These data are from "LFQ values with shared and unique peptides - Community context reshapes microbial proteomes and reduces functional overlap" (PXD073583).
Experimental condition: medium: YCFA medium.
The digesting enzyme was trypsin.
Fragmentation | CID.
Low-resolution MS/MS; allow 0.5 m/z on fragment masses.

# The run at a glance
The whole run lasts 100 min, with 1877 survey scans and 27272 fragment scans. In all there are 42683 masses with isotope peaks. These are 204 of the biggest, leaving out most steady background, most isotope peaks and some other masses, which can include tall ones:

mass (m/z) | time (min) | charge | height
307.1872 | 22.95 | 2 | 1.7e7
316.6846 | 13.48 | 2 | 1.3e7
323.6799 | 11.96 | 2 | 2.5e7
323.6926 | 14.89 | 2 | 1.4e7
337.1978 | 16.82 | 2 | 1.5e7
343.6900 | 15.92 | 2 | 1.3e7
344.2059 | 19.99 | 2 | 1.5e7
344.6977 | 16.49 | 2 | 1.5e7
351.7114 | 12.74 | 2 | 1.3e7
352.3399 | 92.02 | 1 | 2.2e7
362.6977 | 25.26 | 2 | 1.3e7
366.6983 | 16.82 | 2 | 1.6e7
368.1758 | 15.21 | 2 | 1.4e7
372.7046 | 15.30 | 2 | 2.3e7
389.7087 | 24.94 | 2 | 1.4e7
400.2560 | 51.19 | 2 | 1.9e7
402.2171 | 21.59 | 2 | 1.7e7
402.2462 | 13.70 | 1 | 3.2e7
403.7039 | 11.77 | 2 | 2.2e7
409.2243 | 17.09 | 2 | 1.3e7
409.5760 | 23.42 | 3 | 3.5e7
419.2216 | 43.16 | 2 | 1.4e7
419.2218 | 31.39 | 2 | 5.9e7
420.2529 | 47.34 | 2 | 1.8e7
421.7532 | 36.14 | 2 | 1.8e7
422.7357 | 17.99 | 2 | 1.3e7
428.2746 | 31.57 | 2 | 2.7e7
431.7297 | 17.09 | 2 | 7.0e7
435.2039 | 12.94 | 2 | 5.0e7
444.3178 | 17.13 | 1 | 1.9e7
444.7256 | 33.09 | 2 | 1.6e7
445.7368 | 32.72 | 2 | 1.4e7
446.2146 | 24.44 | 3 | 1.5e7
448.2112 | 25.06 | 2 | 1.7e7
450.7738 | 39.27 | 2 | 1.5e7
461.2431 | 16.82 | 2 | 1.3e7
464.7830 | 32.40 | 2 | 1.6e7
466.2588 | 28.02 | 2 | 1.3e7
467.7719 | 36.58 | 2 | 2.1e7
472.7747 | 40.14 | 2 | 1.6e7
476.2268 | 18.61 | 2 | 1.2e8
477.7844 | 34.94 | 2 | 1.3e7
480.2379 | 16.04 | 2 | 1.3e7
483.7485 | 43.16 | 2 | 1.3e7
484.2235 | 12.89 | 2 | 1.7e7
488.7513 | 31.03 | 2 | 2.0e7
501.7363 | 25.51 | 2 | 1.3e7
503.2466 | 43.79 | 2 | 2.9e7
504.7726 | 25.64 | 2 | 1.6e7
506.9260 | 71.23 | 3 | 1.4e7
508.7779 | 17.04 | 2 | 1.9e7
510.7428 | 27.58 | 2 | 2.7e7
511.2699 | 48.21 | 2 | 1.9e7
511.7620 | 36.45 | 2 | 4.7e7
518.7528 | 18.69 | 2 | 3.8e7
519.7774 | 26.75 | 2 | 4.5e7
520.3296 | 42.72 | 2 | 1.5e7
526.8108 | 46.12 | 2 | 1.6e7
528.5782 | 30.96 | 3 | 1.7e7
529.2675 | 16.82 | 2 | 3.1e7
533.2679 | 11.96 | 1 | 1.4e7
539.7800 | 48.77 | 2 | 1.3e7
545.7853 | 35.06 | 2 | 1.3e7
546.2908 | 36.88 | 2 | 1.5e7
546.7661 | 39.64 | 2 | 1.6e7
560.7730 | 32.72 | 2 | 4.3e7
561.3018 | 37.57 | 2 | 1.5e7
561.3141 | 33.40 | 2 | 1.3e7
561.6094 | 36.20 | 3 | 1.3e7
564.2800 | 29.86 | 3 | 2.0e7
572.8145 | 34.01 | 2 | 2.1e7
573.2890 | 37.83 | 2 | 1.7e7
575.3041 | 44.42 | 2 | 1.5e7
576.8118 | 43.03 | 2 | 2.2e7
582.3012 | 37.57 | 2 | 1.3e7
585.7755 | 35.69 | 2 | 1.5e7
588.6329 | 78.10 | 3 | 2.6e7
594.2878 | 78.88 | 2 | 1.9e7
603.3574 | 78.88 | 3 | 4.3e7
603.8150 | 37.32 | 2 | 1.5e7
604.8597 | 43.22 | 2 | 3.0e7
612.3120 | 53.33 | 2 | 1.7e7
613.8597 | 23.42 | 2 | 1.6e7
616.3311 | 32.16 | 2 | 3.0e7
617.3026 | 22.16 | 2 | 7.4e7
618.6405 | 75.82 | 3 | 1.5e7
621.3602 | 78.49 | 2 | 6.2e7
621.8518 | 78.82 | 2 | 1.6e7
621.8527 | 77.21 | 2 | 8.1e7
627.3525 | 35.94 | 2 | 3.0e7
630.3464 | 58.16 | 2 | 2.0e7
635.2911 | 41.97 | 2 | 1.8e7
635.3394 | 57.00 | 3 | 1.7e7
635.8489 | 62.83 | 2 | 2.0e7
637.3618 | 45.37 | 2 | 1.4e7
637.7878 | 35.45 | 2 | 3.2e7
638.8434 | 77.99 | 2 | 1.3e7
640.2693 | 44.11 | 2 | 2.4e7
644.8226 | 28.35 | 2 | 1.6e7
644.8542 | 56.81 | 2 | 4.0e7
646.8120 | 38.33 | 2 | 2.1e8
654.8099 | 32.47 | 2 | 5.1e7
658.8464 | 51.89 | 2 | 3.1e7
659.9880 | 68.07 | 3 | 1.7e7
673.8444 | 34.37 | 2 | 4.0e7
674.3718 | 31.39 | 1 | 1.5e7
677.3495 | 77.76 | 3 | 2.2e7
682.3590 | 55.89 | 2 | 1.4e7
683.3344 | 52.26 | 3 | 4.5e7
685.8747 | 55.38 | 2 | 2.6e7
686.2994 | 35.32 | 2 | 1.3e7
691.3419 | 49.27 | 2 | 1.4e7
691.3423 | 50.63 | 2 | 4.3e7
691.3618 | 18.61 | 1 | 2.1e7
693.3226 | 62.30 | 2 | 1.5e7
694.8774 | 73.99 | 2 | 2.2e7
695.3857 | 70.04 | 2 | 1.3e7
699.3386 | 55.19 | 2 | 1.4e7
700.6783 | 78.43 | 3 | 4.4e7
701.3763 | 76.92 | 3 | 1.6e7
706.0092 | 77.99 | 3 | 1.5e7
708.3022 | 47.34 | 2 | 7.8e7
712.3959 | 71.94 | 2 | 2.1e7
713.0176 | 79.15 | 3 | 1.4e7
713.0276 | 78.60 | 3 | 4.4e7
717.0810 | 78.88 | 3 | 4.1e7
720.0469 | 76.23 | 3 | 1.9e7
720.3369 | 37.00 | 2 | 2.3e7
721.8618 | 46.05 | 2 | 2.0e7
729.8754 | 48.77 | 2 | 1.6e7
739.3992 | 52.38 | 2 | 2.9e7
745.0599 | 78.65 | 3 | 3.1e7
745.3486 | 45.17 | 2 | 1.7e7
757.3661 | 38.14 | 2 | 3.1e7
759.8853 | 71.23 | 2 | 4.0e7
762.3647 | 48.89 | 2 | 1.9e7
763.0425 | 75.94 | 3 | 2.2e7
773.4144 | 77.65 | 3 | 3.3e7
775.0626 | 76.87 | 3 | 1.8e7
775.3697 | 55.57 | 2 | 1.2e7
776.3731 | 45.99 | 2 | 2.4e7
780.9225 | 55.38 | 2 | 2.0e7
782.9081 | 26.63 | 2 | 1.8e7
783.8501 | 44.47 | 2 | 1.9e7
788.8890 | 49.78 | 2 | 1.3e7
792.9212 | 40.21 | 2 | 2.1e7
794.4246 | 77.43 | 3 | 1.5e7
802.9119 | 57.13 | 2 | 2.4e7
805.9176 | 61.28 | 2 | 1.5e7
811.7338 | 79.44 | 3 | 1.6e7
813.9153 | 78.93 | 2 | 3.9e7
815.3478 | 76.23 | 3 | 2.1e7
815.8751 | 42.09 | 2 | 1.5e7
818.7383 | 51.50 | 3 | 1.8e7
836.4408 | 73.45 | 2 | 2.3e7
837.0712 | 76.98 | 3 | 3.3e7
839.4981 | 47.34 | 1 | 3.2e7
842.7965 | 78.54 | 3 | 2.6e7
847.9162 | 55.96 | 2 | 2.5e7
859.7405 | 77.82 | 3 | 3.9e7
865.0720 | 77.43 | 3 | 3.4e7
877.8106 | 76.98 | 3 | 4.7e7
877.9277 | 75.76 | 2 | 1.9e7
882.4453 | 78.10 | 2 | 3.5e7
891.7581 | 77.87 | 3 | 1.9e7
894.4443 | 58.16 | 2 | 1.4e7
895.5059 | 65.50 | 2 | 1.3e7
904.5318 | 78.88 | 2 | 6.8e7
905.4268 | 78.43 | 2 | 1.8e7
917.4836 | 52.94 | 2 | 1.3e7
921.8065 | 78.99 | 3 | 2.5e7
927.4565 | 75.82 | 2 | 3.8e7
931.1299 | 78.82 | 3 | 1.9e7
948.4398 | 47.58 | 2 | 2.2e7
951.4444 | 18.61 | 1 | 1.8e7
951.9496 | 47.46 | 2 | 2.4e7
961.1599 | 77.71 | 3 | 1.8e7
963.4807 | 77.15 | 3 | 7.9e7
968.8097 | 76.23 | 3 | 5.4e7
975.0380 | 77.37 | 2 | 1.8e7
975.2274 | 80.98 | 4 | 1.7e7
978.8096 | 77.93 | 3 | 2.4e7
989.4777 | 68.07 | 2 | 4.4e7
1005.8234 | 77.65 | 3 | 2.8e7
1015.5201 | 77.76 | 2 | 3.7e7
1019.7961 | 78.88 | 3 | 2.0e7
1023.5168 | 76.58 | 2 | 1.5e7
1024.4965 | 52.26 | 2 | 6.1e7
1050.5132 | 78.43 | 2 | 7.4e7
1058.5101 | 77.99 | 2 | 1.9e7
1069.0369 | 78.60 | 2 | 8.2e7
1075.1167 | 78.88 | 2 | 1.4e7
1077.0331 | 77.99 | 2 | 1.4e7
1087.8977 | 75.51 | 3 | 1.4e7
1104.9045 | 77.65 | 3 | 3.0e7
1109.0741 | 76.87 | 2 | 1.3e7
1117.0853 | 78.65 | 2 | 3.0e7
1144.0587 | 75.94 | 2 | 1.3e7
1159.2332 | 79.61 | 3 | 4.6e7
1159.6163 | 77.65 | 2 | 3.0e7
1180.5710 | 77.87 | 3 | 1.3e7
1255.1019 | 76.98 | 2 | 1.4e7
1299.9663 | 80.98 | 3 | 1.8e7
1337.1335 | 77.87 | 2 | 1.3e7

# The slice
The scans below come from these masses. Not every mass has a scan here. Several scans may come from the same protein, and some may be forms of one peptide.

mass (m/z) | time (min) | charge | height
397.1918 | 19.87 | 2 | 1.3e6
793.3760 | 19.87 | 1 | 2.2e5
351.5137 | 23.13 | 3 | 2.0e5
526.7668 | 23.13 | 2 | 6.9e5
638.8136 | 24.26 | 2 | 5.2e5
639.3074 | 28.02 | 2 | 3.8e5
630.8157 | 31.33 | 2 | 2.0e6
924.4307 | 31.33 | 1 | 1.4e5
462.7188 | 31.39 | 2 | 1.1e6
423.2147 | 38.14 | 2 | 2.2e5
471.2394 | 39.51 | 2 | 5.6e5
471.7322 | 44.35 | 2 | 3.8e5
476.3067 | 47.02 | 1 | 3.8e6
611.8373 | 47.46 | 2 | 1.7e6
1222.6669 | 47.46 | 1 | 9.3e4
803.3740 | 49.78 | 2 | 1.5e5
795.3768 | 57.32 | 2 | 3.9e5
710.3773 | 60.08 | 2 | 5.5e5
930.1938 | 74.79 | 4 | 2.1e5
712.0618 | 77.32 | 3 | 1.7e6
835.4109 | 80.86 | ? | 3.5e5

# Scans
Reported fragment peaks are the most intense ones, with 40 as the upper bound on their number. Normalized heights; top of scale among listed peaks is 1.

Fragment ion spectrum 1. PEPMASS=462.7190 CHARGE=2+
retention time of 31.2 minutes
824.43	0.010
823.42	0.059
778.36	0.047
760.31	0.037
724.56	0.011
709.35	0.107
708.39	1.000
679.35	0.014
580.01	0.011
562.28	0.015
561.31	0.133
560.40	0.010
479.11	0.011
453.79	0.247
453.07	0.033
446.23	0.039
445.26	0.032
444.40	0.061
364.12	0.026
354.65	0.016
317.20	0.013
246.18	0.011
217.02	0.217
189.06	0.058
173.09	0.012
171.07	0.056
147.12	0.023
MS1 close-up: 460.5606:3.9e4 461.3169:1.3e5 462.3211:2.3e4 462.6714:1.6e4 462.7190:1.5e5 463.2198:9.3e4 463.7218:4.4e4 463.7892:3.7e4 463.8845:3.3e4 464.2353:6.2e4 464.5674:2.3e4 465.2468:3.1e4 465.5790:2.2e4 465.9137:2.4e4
Hits:
- TDFDEAVK [99%]
Peak assignments: 147.12: y1; 246.18: y2; 317.20: y3; 446.23: y4; 561.31: y5; 708.39: y6; 823.42: y7; 217.02: b2; 364.12: b3; 679.35: b6; 778.36: b7; 760.31: b7-H2O; 189.06: a2; 453.79: prec-H2O^2; 562.28: y5 iso1; 709.35: y6 iso1; 824.43: y7 iso1

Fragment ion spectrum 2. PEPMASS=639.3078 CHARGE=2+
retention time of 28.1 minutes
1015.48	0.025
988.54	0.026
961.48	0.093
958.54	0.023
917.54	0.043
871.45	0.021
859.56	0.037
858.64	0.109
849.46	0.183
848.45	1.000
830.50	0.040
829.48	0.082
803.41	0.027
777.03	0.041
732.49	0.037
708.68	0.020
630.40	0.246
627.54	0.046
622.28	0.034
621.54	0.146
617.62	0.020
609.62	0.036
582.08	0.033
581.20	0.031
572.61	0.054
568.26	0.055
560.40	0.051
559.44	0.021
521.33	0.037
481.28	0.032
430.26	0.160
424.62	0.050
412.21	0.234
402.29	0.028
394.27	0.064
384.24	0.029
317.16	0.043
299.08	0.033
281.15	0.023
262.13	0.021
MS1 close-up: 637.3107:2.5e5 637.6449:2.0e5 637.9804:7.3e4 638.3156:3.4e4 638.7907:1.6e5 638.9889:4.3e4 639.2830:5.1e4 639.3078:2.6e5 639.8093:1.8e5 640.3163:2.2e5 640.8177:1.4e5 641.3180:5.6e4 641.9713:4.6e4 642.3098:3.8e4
Hits:
- SAGTLPDN(deam)GAM(ox)VK [70%]
- something unlisted [30%]
Peak assignments: 521.33: y5; 848.45: y8; 961.48: y9; 481.28: y9^2; 560.40: y11^2; 317.16: b4; 430.26: b5; 299.08: b4-H2O; 412.21: b5-H2O; 1015.48: b11-NH3; 402.29: a5; 630.40: prec-H2O^2; 849.46: y8 iso1

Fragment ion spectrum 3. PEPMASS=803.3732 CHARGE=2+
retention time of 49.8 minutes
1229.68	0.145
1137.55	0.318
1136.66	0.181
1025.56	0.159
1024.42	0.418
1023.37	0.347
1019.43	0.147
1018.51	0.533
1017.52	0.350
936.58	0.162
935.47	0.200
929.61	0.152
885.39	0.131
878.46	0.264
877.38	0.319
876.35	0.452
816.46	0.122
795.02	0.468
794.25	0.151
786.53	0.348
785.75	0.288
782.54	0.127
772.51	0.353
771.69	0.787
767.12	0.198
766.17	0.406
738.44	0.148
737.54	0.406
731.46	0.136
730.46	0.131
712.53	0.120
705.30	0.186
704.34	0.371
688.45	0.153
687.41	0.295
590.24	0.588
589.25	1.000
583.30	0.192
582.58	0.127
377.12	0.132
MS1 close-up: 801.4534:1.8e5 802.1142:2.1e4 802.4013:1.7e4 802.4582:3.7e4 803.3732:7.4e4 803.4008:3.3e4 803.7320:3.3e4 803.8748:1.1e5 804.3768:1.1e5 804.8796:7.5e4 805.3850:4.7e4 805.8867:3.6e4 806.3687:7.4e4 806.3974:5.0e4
Hits:
- VGAELLM(ox)ATDPDSDR [90%]
Peak assignments: 377.12: y3; 589.25: y5; 704.34: y6; 876.35: y8; 1023.37: y9; 1136.66: y10; 583.30: b6; 730.46: b7; 1017.52: b10; 1229.68: b12; 794.25: prec-H2O^2; 705.30: y6 iso1; 877.38: y8 iso1

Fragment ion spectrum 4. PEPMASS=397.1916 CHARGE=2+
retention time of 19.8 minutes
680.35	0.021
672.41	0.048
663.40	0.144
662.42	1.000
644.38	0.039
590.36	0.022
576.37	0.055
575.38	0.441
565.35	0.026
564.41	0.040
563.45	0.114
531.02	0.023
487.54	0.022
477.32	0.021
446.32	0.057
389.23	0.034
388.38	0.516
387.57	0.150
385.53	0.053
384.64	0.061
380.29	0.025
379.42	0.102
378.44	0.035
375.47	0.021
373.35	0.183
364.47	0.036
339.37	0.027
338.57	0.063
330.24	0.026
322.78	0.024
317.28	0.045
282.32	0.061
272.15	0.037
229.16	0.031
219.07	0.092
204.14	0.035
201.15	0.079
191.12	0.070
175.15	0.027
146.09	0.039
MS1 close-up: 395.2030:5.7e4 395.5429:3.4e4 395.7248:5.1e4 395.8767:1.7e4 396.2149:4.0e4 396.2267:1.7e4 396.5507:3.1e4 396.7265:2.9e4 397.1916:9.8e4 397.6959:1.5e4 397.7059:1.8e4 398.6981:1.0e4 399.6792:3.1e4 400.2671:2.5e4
Hits:
- MSEELGK [99%]
Peak assignments: 204.14: y2; 317.28: y3; 446.32: y4; 575.38: y5; 662.42: y6; 219.07: b2; 477.32: b4; 590.36: b5; 644.38: y6-H2O; 201.15: b2-H2O; 330.24: b3-H2O; 191.12: a2; 388.38: prec-H2O^2; 576.37: y5 iso1; 663.40: y6 iso1

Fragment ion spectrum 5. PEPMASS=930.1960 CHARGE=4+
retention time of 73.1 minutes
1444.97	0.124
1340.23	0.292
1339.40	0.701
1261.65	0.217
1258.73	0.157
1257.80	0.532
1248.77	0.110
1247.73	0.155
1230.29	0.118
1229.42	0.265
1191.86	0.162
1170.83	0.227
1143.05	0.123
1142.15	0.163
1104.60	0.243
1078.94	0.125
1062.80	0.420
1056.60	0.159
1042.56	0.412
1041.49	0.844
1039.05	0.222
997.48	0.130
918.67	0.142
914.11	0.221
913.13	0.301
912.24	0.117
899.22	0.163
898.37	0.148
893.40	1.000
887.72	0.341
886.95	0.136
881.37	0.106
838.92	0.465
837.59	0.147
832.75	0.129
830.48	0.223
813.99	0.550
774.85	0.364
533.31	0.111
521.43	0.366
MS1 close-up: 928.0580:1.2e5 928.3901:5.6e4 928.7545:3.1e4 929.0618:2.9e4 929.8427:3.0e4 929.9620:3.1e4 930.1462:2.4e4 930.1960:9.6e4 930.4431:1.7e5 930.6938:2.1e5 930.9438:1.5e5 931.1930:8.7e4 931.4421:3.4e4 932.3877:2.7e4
Hits:
- GFTNWHIVEEQKDPDPDFTTVGYPNPEAPAAFK [90%]
Peak assignments: 533.31: y5; 830.48: y8; 1041.49: y10; 521.43: y10^2; 1261.65: y12; 913.13: y17^2; 899.22: b15^2; 1078.94: b18^2; 1229.42: b21^2; 1257.80: b22^2; 838.92: b22^3; 1339.40: b23^2; 893.40: b23^3; 1444.97: b25^2; 1039.05: b27^3; 1062.80: b28^3; 1170.83: b20-H2O^2; 1056.60: a9 or b28-H2O^3; 1042.56: y10 iso1

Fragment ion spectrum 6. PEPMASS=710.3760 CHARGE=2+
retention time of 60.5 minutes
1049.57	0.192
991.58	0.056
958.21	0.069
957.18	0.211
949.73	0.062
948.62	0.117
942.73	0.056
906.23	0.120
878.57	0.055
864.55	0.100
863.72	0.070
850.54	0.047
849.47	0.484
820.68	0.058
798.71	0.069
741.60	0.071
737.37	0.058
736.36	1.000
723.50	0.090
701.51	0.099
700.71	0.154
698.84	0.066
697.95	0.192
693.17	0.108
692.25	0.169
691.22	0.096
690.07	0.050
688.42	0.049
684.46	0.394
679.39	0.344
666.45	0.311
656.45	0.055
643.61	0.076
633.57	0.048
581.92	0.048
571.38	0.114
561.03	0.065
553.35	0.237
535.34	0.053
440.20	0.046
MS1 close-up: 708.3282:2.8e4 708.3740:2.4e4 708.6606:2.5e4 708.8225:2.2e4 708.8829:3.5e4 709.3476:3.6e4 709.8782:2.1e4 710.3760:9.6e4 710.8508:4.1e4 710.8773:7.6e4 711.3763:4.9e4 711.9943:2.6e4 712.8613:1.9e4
Hits:
- SGLITVLGPEYDR [99%]
Peak assignments: 679.39: y5; 736.36: y6; 849.47: y7; 948.62: y8; 1049.57: y9; 581.92: y10^2; 571.38: b6; 684.46: b7; 741.60: b8; 553.35: b6-H2O; 666.45: b7-H2O; 723.50: b8-H2O; 820.68: b9-H2O; 656.45: a7; 737.37: y6 iso1; 850.54: y7 iso1; 949.73: y8 iso1

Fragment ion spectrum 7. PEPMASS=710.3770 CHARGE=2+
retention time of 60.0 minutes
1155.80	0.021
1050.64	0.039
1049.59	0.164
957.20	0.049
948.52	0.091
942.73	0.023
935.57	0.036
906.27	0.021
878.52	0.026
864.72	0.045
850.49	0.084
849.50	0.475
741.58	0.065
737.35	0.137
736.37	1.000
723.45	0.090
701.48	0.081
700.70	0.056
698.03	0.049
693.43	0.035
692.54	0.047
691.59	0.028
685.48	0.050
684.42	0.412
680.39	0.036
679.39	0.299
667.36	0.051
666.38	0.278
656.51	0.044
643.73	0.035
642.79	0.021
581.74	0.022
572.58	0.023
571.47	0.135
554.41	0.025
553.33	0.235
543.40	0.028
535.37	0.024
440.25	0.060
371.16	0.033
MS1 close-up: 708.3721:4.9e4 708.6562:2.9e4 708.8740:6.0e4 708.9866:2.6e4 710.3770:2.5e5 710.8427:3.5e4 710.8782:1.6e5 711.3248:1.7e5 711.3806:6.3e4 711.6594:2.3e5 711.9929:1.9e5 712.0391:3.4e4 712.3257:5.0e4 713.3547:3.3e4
The same precursor as scan 6 and at about the same time. Recurring here: scan 6's b6, b7, b8, y5, y6, y7, y8 and y9.
Hits:
- SGLITVLGPEYDR [99%]
Peak assignments: 679.39: y5; 736.37: y6; 849.50: y7; 948.52: y8; 1049.59: y9; 371.16: b4; 571.47: b6; 684.42: b7; 741.58: b8; 553.33: b6-H2O; 666.38: b7-H2O; 723.45: b8-H2O; 543.40: a6; 656.51: a7; 701.48: prec-H2O^2; 572.58: b6 iso1; 667.36: b7-H2O iso1; 680.39: y5 iso1; 685.48: b7 iso1; 737.35: y6 iso1; 850.49: y7 iso1; 1050.64: y9 iso1

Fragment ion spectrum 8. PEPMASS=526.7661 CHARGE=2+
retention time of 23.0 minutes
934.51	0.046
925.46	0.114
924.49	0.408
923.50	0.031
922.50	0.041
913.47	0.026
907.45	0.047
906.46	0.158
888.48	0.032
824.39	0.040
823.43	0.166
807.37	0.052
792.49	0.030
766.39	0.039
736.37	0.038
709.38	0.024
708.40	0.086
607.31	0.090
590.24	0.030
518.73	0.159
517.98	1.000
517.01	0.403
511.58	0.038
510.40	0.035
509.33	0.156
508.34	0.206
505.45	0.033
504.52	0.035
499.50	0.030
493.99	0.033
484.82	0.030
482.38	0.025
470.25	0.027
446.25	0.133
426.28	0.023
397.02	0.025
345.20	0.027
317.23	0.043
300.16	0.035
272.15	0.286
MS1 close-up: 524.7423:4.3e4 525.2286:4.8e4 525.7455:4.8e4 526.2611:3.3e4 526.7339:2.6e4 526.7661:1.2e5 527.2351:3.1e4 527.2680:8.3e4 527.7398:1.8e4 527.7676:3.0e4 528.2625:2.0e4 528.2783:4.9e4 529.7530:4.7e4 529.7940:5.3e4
Against scan 1, the neutral mass is about 128.09 Da heavier. Shared peaks include that scan's y4, y6 and y7. Shifted by that mass: scan 1's b2 to 345.20 (b3 here), b6 to 807.37 (b7 here), b7 to 906.46 (b8 here).
Hits:
- KTDFDEAVK [99%]
Peak assignments: 446.25: y4; 708.40: y6; 823.43: y7; 924.49: y8; 345.20: b3; 607.31: b5; 736.37: b6; 807.37: b7; 906.46: b8; 300.16: y3-NH3; 272.15: y5-H2O^2; 590.24: b5-NH3; 888.48: b8-H2O; 517.98: prec-H2O^2; 518.73: prec-NH3^2; 709.38: y6 iso1; 824.39: y7 iso1; 925.46: y8 iso1

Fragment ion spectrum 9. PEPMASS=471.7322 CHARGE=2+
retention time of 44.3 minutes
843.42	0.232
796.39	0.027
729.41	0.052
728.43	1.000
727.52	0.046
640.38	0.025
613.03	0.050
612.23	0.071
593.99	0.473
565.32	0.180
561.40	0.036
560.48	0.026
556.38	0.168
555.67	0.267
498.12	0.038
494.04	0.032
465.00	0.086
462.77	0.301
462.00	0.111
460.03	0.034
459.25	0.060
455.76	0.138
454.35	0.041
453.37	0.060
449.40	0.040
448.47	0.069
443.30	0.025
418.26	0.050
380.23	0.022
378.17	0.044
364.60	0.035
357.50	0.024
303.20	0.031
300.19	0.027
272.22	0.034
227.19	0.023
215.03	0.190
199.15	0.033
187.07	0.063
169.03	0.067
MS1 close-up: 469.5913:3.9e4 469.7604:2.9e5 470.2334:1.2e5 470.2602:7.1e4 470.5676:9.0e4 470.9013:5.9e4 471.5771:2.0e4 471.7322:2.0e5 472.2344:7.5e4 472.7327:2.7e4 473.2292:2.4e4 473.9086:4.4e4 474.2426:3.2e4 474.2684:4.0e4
Hits:
- VDYFN(deam)GVK [99%]
Peak assignments: 303.20: y3; 418.26: y4; 565.32: y5; 728.43: y6; 843.42: y7; 215.03: b2; 378.17: b3; 640.38: b5; 796.39: b7; 187.07: a2; 462.77: prec-H2O^2; 729.41: y6 iso1

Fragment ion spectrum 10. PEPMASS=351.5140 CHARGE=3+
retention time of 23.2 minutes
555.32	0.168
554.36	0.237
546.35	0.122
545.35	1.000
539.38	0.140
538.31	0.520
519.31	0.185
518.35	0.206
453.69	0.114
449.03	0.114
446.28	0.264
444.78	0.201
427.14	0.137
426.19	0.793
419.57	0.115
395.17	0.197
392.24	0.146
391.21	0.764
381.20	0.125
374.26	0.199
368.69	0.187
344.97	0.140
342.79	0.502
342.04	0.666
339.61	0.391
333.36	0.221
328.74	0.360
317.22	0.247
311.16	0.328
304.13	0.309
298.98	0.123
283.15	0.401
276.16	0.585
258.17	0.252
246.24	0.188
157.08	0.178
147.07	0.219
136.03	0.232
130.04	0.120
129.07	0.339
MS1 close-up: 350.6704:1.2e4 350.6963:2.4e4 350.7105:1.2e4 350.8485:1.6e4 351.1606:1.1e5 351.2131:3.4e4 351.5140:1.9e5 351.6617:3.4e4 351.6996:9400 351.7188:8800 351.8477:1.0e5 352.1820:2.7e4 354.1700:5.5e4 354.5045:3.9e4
Relative to scan 1, the neutral mass is about 128.10 Da heavier. Shared peaks include that scan's y1, y2, y3 and y4.
Hits:
- KTDFDEAVK [90%]
Peak assignments: 147.07: y1; 246.24: y2; 317.22: y3; 446.28: y4; 304.13: b5^2; 368.69: b6^2; 129.07: y1-H2O; 453.69: b8^2 or y8-H2O^2

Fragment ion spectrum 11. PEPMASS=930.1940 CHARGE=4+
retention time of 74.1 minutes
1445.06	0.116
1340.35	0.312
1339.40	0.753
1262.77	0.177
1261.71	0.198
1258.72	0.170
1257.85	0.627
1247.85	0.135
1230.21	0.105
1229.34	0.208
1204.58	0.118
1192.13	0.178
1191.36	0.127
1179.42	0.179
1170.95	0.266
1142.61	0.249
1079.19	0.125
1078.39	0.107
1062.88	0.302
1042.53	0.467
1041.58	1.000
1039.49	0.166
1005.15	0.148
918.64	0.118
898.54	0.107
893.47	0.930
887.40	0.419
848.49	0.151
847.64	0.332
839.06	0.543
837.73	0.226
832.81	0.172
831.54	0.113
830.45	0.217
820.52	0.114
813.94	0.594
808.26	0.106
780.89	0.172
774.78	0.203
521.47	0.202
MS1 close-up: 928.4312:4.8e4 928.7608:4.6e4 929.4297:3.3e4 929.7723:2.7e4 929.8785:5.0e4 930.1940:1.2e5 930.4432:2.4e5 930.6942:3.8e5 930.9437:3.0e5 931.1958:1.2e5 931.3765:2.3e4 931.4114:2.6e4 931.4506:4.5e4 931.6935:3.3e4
Same precursor as scan 5. The peaks in common include that scan's b23^2, b23^3, b25^2, b28^3, y8, y10, y10^2 and y12.
Hits:
- GFTNWHIVEEQKDPDPDFTTVGYPNPEAPAAFK [90%]
Peak assignments: 830.45: y8; 1041.58: y10; 521.47: y10^2; 1204.58: y11; 1261.71: y12; 1005.15: b17^2; 1078.39: b18^2; 1179.42: b20^2; 1229.34: b21^2; 1257.85: b22^2; 839.06: b22^3; 1339.40: b23^2; 893.47: b23^3; 1445.06: b25^2; 1062.88: b28^3; 1142.61: b31^3; 1191.36: b32^3; 831.54: y8 iso1; 1042.53: y10 iso1; 1262.77: y12 iso1

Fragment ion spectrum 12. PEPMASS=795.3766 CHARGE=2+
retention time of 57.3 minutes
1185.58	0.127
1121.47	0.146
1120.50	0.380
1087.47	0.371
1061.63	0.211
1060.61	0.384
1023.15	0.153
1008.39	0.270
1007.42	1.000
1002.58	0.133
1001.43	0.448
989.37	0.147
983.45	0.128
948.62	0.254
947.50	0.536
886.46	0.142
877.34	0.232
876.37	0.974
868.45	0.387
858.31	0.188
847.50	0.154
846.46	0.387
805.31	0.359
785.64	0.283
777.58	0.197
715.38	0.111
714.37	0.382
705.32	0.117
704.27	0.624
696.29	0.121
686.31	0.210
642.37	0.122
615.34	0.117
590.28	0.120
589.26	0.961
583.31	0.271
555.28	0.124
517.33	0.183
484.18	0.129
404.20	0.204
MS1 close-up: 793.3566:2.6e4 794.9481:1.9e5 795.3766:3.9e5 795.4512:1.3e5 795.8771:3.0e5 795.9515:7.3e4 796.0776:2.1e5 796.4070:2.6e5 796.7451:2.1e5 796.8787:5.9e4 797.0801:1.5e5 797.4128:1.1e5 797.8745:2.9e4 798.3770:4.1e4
Against scan 3, this peptide measures about 15.99 Da lighter. Recurring here: scan 3's b6, y5, y6 and y8. Moved by the same mass: that scan's b7 to 714.37, b10 to 1001.43, y9 to 1007.42, y10 to 1120.50.
Hits:
- VGAELLMATDPDSDR [90%]
Peak assignments: 589.26: y5; 704.27: y6; 805.31: y7; 876.37: y8; 1007.42: y9; 1120.50: y10; 583.31: b6; 714.37: b7; 886.46: b9; 1001.43: b10; 686.31: y6-H2O; 858.31: y8-H2O; 989.37: y9-H2O; 696.29: b7-H2O; 868.45: b9-H2O; 983.45: b10-H2O; 555.28: a6; 1185.58: a12; 590.28: y5 iso1; 705.32: y6 iso1; 715.38: b7 iso1; 877.34: y8 iso1; 1002.58: b10 iso1; 1008.39: y9 iso1; 1121.47: y10 iso1

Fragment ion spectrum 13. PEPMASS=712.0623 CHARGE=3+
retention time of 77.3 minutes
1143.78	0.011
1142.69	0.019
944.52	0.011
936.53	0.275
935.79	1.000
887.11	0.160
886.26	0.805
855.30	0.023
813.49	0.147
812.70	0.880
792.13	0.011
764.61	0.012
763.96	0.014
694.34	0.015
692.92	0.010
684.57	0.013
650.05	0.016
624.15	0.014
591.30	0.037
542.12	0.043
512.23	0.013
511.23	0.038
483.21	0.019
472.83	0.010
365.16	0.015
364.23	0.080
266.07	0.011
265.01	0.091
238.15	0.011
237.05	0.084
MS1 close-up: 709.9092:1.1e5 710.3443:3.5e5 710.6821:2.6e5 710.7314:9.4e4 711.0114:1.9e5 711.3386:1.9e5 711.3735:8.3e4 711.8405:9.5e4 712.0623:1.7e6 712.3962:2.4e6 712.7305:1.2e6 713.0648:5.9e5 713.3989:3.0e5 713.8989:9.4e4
Hits:
- TYVFPDLRPTPELAFLVR [90%]
Peak assignments: 1142.69: y10; 812.70: y14^2; 542.12: y14^3; 886.26: y15^2; 935.79: y16^2; 265.01: b2; 364.23: b3; 511.23: b4; 237.05: a2; 365.16: b3 iso1; 512.23: b4 iso1; 1143.78: y10 iso1

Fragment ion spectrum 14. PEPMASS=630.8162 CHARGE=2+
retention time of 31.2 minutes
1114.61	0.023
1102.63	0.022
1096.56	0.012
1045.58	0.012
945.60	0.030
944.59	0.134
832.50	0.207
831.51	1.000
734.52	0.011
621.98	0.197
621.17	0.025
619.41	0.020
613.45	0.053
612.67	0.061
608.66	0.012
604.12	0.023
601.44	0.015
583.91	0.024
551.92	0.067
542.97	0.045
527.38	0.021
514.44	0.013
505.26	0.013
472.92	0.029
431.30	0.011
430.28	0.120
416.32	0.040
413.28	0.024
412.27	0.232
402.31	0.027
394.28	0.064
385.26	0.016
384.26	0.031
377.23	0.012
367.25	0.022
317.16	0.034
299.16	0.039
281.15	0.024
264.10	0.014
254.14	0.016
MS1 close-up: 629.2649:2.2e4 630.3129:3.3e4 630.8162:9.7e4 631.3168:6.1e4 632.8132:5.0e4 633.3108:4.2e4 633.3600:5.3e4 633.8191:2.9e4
Hits:
- SAGTLPDNGAMVK [99%]
Peak assignments: 831.51: y8; 416.32: y8^2; 944.59: y9; 472.92: y9^2; 1102.63: y11; 551.92: y11^2; 317.16: b4; 430.28: b5; 527.38: b6; 1114.61: b12; 542.97: y11-H2O^2; 299.16: b4-H2O; 412.27: b5-H2O; 1096.56: b12-H2O; 402.31: a5; 621.98: prec-H2O^2; 832.50: y8 iso1; 945.60: y9 iso1

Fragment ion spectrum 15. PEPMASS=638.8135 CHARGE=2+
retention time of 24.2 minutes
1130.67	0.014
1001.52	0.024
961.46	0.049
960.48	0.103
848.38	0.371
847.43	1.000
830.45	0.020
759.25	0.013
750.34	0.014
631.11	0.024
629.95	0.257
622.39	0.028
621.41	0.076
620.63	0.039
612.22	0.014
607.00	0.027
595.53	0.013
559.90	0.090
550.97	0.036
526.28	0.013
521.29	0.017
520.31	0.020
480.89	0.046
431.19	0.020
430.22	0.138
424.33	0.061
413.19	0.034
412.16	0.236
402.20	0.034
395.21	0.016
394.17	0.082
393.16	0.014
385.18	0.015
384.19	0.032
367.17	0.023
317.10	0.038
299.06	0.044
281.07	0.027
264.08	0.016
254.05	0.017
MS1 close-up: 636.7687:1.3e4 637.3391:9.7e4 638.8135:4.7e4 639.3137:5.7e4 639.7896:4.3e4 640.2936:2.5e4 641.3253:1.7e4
Against scan 14, the neutral mass is about 15.99 Da heavier. Shared peaks include that scan's b4 and b5. Moved by the same mass, divided by the ion's charge: that scan's y8 to 847.43, y8^2 to 424.33, y9 to 960.48, y9^2 to 480.89, y11^2 to 559.90.
Hits:
- SAGTLPDNGAM(ox)VK [99%]
Peak assignments: 847.43: y8; 424.33: y8^2; 960.48: y9; 480.89: y9^2; 559.90: y11^2; 317.10: b4; 430.22: b5; 830.45: y8-NH3; 550.97: y11-H2O^2; 299.06: b4-H2O; 412.16: b5-H2O; 402.20: a5; 629.95: prec-H2O^2; 413.19: b5-H2O iso1; 431.19: b5 iso1; 848.38: y8 iso1; 961.46: y9 iso1

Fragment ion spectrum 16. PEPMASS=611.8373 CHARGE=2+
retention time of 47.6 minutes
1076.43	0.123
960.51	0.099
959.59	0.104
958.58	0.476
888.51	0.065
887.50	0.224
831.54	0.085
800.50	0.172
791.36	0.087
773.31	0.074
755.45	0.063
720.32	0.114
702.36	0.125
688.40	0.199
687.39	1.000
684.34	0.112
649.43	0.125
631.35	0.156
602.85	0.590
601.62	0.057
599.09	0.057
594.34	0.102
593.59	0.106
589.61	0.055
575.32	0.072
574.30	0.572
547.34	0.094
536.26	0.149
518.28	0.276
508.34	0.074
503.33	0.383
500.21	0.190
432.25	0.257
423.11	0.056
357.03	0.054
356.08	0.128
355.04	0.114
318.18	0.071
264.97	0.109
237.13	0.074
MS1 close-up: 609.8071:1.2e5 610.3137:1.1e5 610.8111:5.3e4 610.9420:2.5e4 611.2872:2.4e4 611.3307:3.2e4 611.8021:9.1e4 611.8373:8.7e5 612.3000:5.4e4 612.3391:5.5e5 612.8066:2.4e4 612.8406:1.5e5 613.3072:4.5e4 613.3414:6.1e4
Hits:
- YTASILAAN(deam)GIK [90%]
Peak assignments: 432.25: y4; 503.33: y5; 574.30: y6; 687.39: y7; 800.50: y8; 887.50: y9; 958.58: y10; 264.97: b2; 423.11: b4; 536.26: b5; 649.43: b6; 720.32: b7; 791.36: b8; 1076.43: b11; 318.18: b3-H2O; 518.28: b5-H2O; 631.35: b6-H2O; 702.36: b7-H2O; 773.31: b8-H2O; 237.13: a2; 508.34: a5; 602.85: prec-H2O^2; 575.32: y6 iso1; 688.40: y7 iso1; 959.59: y10 iso1

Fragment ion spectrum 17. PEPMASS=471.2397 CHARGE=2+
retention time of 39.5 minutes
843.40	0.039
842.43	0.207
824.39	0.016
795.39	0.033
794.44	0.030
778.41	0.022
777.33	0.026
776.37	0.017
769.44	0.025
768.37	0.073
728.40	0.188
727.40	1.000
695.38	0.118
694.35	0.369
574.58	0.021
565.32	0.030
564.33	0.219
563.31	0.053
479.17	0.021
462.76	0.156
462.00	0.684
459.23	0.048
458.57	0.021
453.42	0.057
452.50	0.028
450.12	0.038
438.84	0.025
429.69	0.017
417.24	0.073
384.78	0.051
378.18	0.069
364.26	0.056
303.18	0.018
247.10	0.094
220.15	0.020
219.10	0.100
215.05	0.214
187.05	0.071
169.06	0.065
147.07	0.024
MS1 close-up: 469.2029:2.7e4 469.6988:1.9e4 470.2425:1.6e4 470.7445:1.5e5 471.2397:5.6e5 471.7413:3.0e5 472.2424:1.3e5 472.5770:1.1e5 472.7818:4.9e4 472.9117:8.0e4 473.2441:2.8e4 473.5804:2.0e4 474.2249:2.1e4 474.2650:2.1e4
Compared with scan 9, the neutral mass is about 0.98 Da lighter. The peaks in common include that scan's b2, b3 and y3.
Hits:
- VDYFNGVK [99%]
Peak assignments: 147.07: y1; 303.18: y3; 417.24: y4; 564.33: y5; 727.40: y6; 364.26: y6^2; 842.43: y7; 215.05: b2; 378.18: b3; 795.39: b7; 824.39: y7-H2O; 777.33: b7-H2O; 187.05: a2; 462.00: prec-H2O^2; 565.32: y5 iso1; 728.40: y6 iso1; 843.40: y7 iso1

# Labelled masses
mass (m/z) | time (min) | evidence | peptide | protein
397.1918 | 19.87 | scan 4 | MSEELGK | Phosphoglucomutase (A0A1M5YL40)
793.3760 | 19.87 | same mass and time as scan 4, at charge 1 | MSEELGK | Phosphoglucomutase (A0A1M5YL40)
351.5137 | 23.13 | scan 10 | KTDFDEAVK | Phosphoglucomutase (A0A1M5YL40)
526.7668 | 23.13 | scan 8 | KTDFDEAVK | Phosphoglucomutase (A0A1M5YL40)
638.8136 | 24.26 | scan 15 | SAGTLPDNGAM(ox)VK | Phosphoglucomutase (A0A1M5YL40)
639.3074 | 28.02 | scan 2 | SAGTLPDN(deam)GAM(ox)VK (uncertain) | Phosphoglucomutase (A0A1M5YL40), if the peptide is right
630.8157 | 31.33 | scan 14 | SAGTLPDNGAMVK | Phosphoglucomutase (A0A1M5YL40)
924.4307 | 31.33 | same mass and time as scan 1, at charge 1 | TDFDEAVK | Phosphoglucomutase (A0A1M5YL40)
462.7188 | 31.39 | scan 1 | TDFDEAVK | Phosphoglucomutase (A0A1M5YL40)
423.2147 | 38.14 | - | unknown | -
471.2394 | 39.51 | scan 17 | VDYFNGVK | Phosphoglucomutase (A0A1M5YL40)
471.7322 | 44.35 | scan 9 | VDYFN(deam)GVK | Phosphoglucomutase (A0A1M5YL40)
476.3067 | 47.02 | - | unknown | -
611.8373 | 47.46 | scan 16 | YTASILAAN(deam)GIK | Phosphoglucomutase (A0A1M5YL40)
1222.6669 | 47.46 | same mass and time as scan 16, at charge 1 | YTASILAAN(deam)GIK | Phosphoglucomutase (A0A1M5YL40)
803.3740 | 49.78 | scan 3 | VGAELLM(ox)ATDPDSDR | Phosphoglucomutase (A0A1M5YL40)
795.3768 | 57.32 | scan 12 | VGAELLMATDPDSDR | Phosphoglucomutase (A0A1M5YL40)
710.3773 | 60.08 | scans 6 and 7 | SGLITVLGPEYDR | Phosphoglucomutase (A0A1M5YL40)
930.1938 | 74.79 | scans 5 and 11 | GFTNWHIVEEQKDPDPDFTTVGYPNPEAPAAFK | Phosphoglucomutase (A0A1M5YL40)
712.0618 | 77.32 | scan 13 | TYVFPDLRPTPELAFLVR | Phosphoglucomutase (A0A1M5YL40)
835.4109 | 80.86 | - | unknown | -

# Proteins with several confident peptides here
- Scans 1, 3, 4, 5, 6, 7, 8, 9, 10, 11, 12, 13, 14, 15, 16 and 17: 10 peptides of Phosphoglucomutase (SAMN02745229_01555, A0A1M5YL40, Butyrivibrio fibrisolvens). These scans cover residues 111-140, 187-216, 260-299, 301-315 and 349-361 of its 586 residues. Scan 2 may belong here too.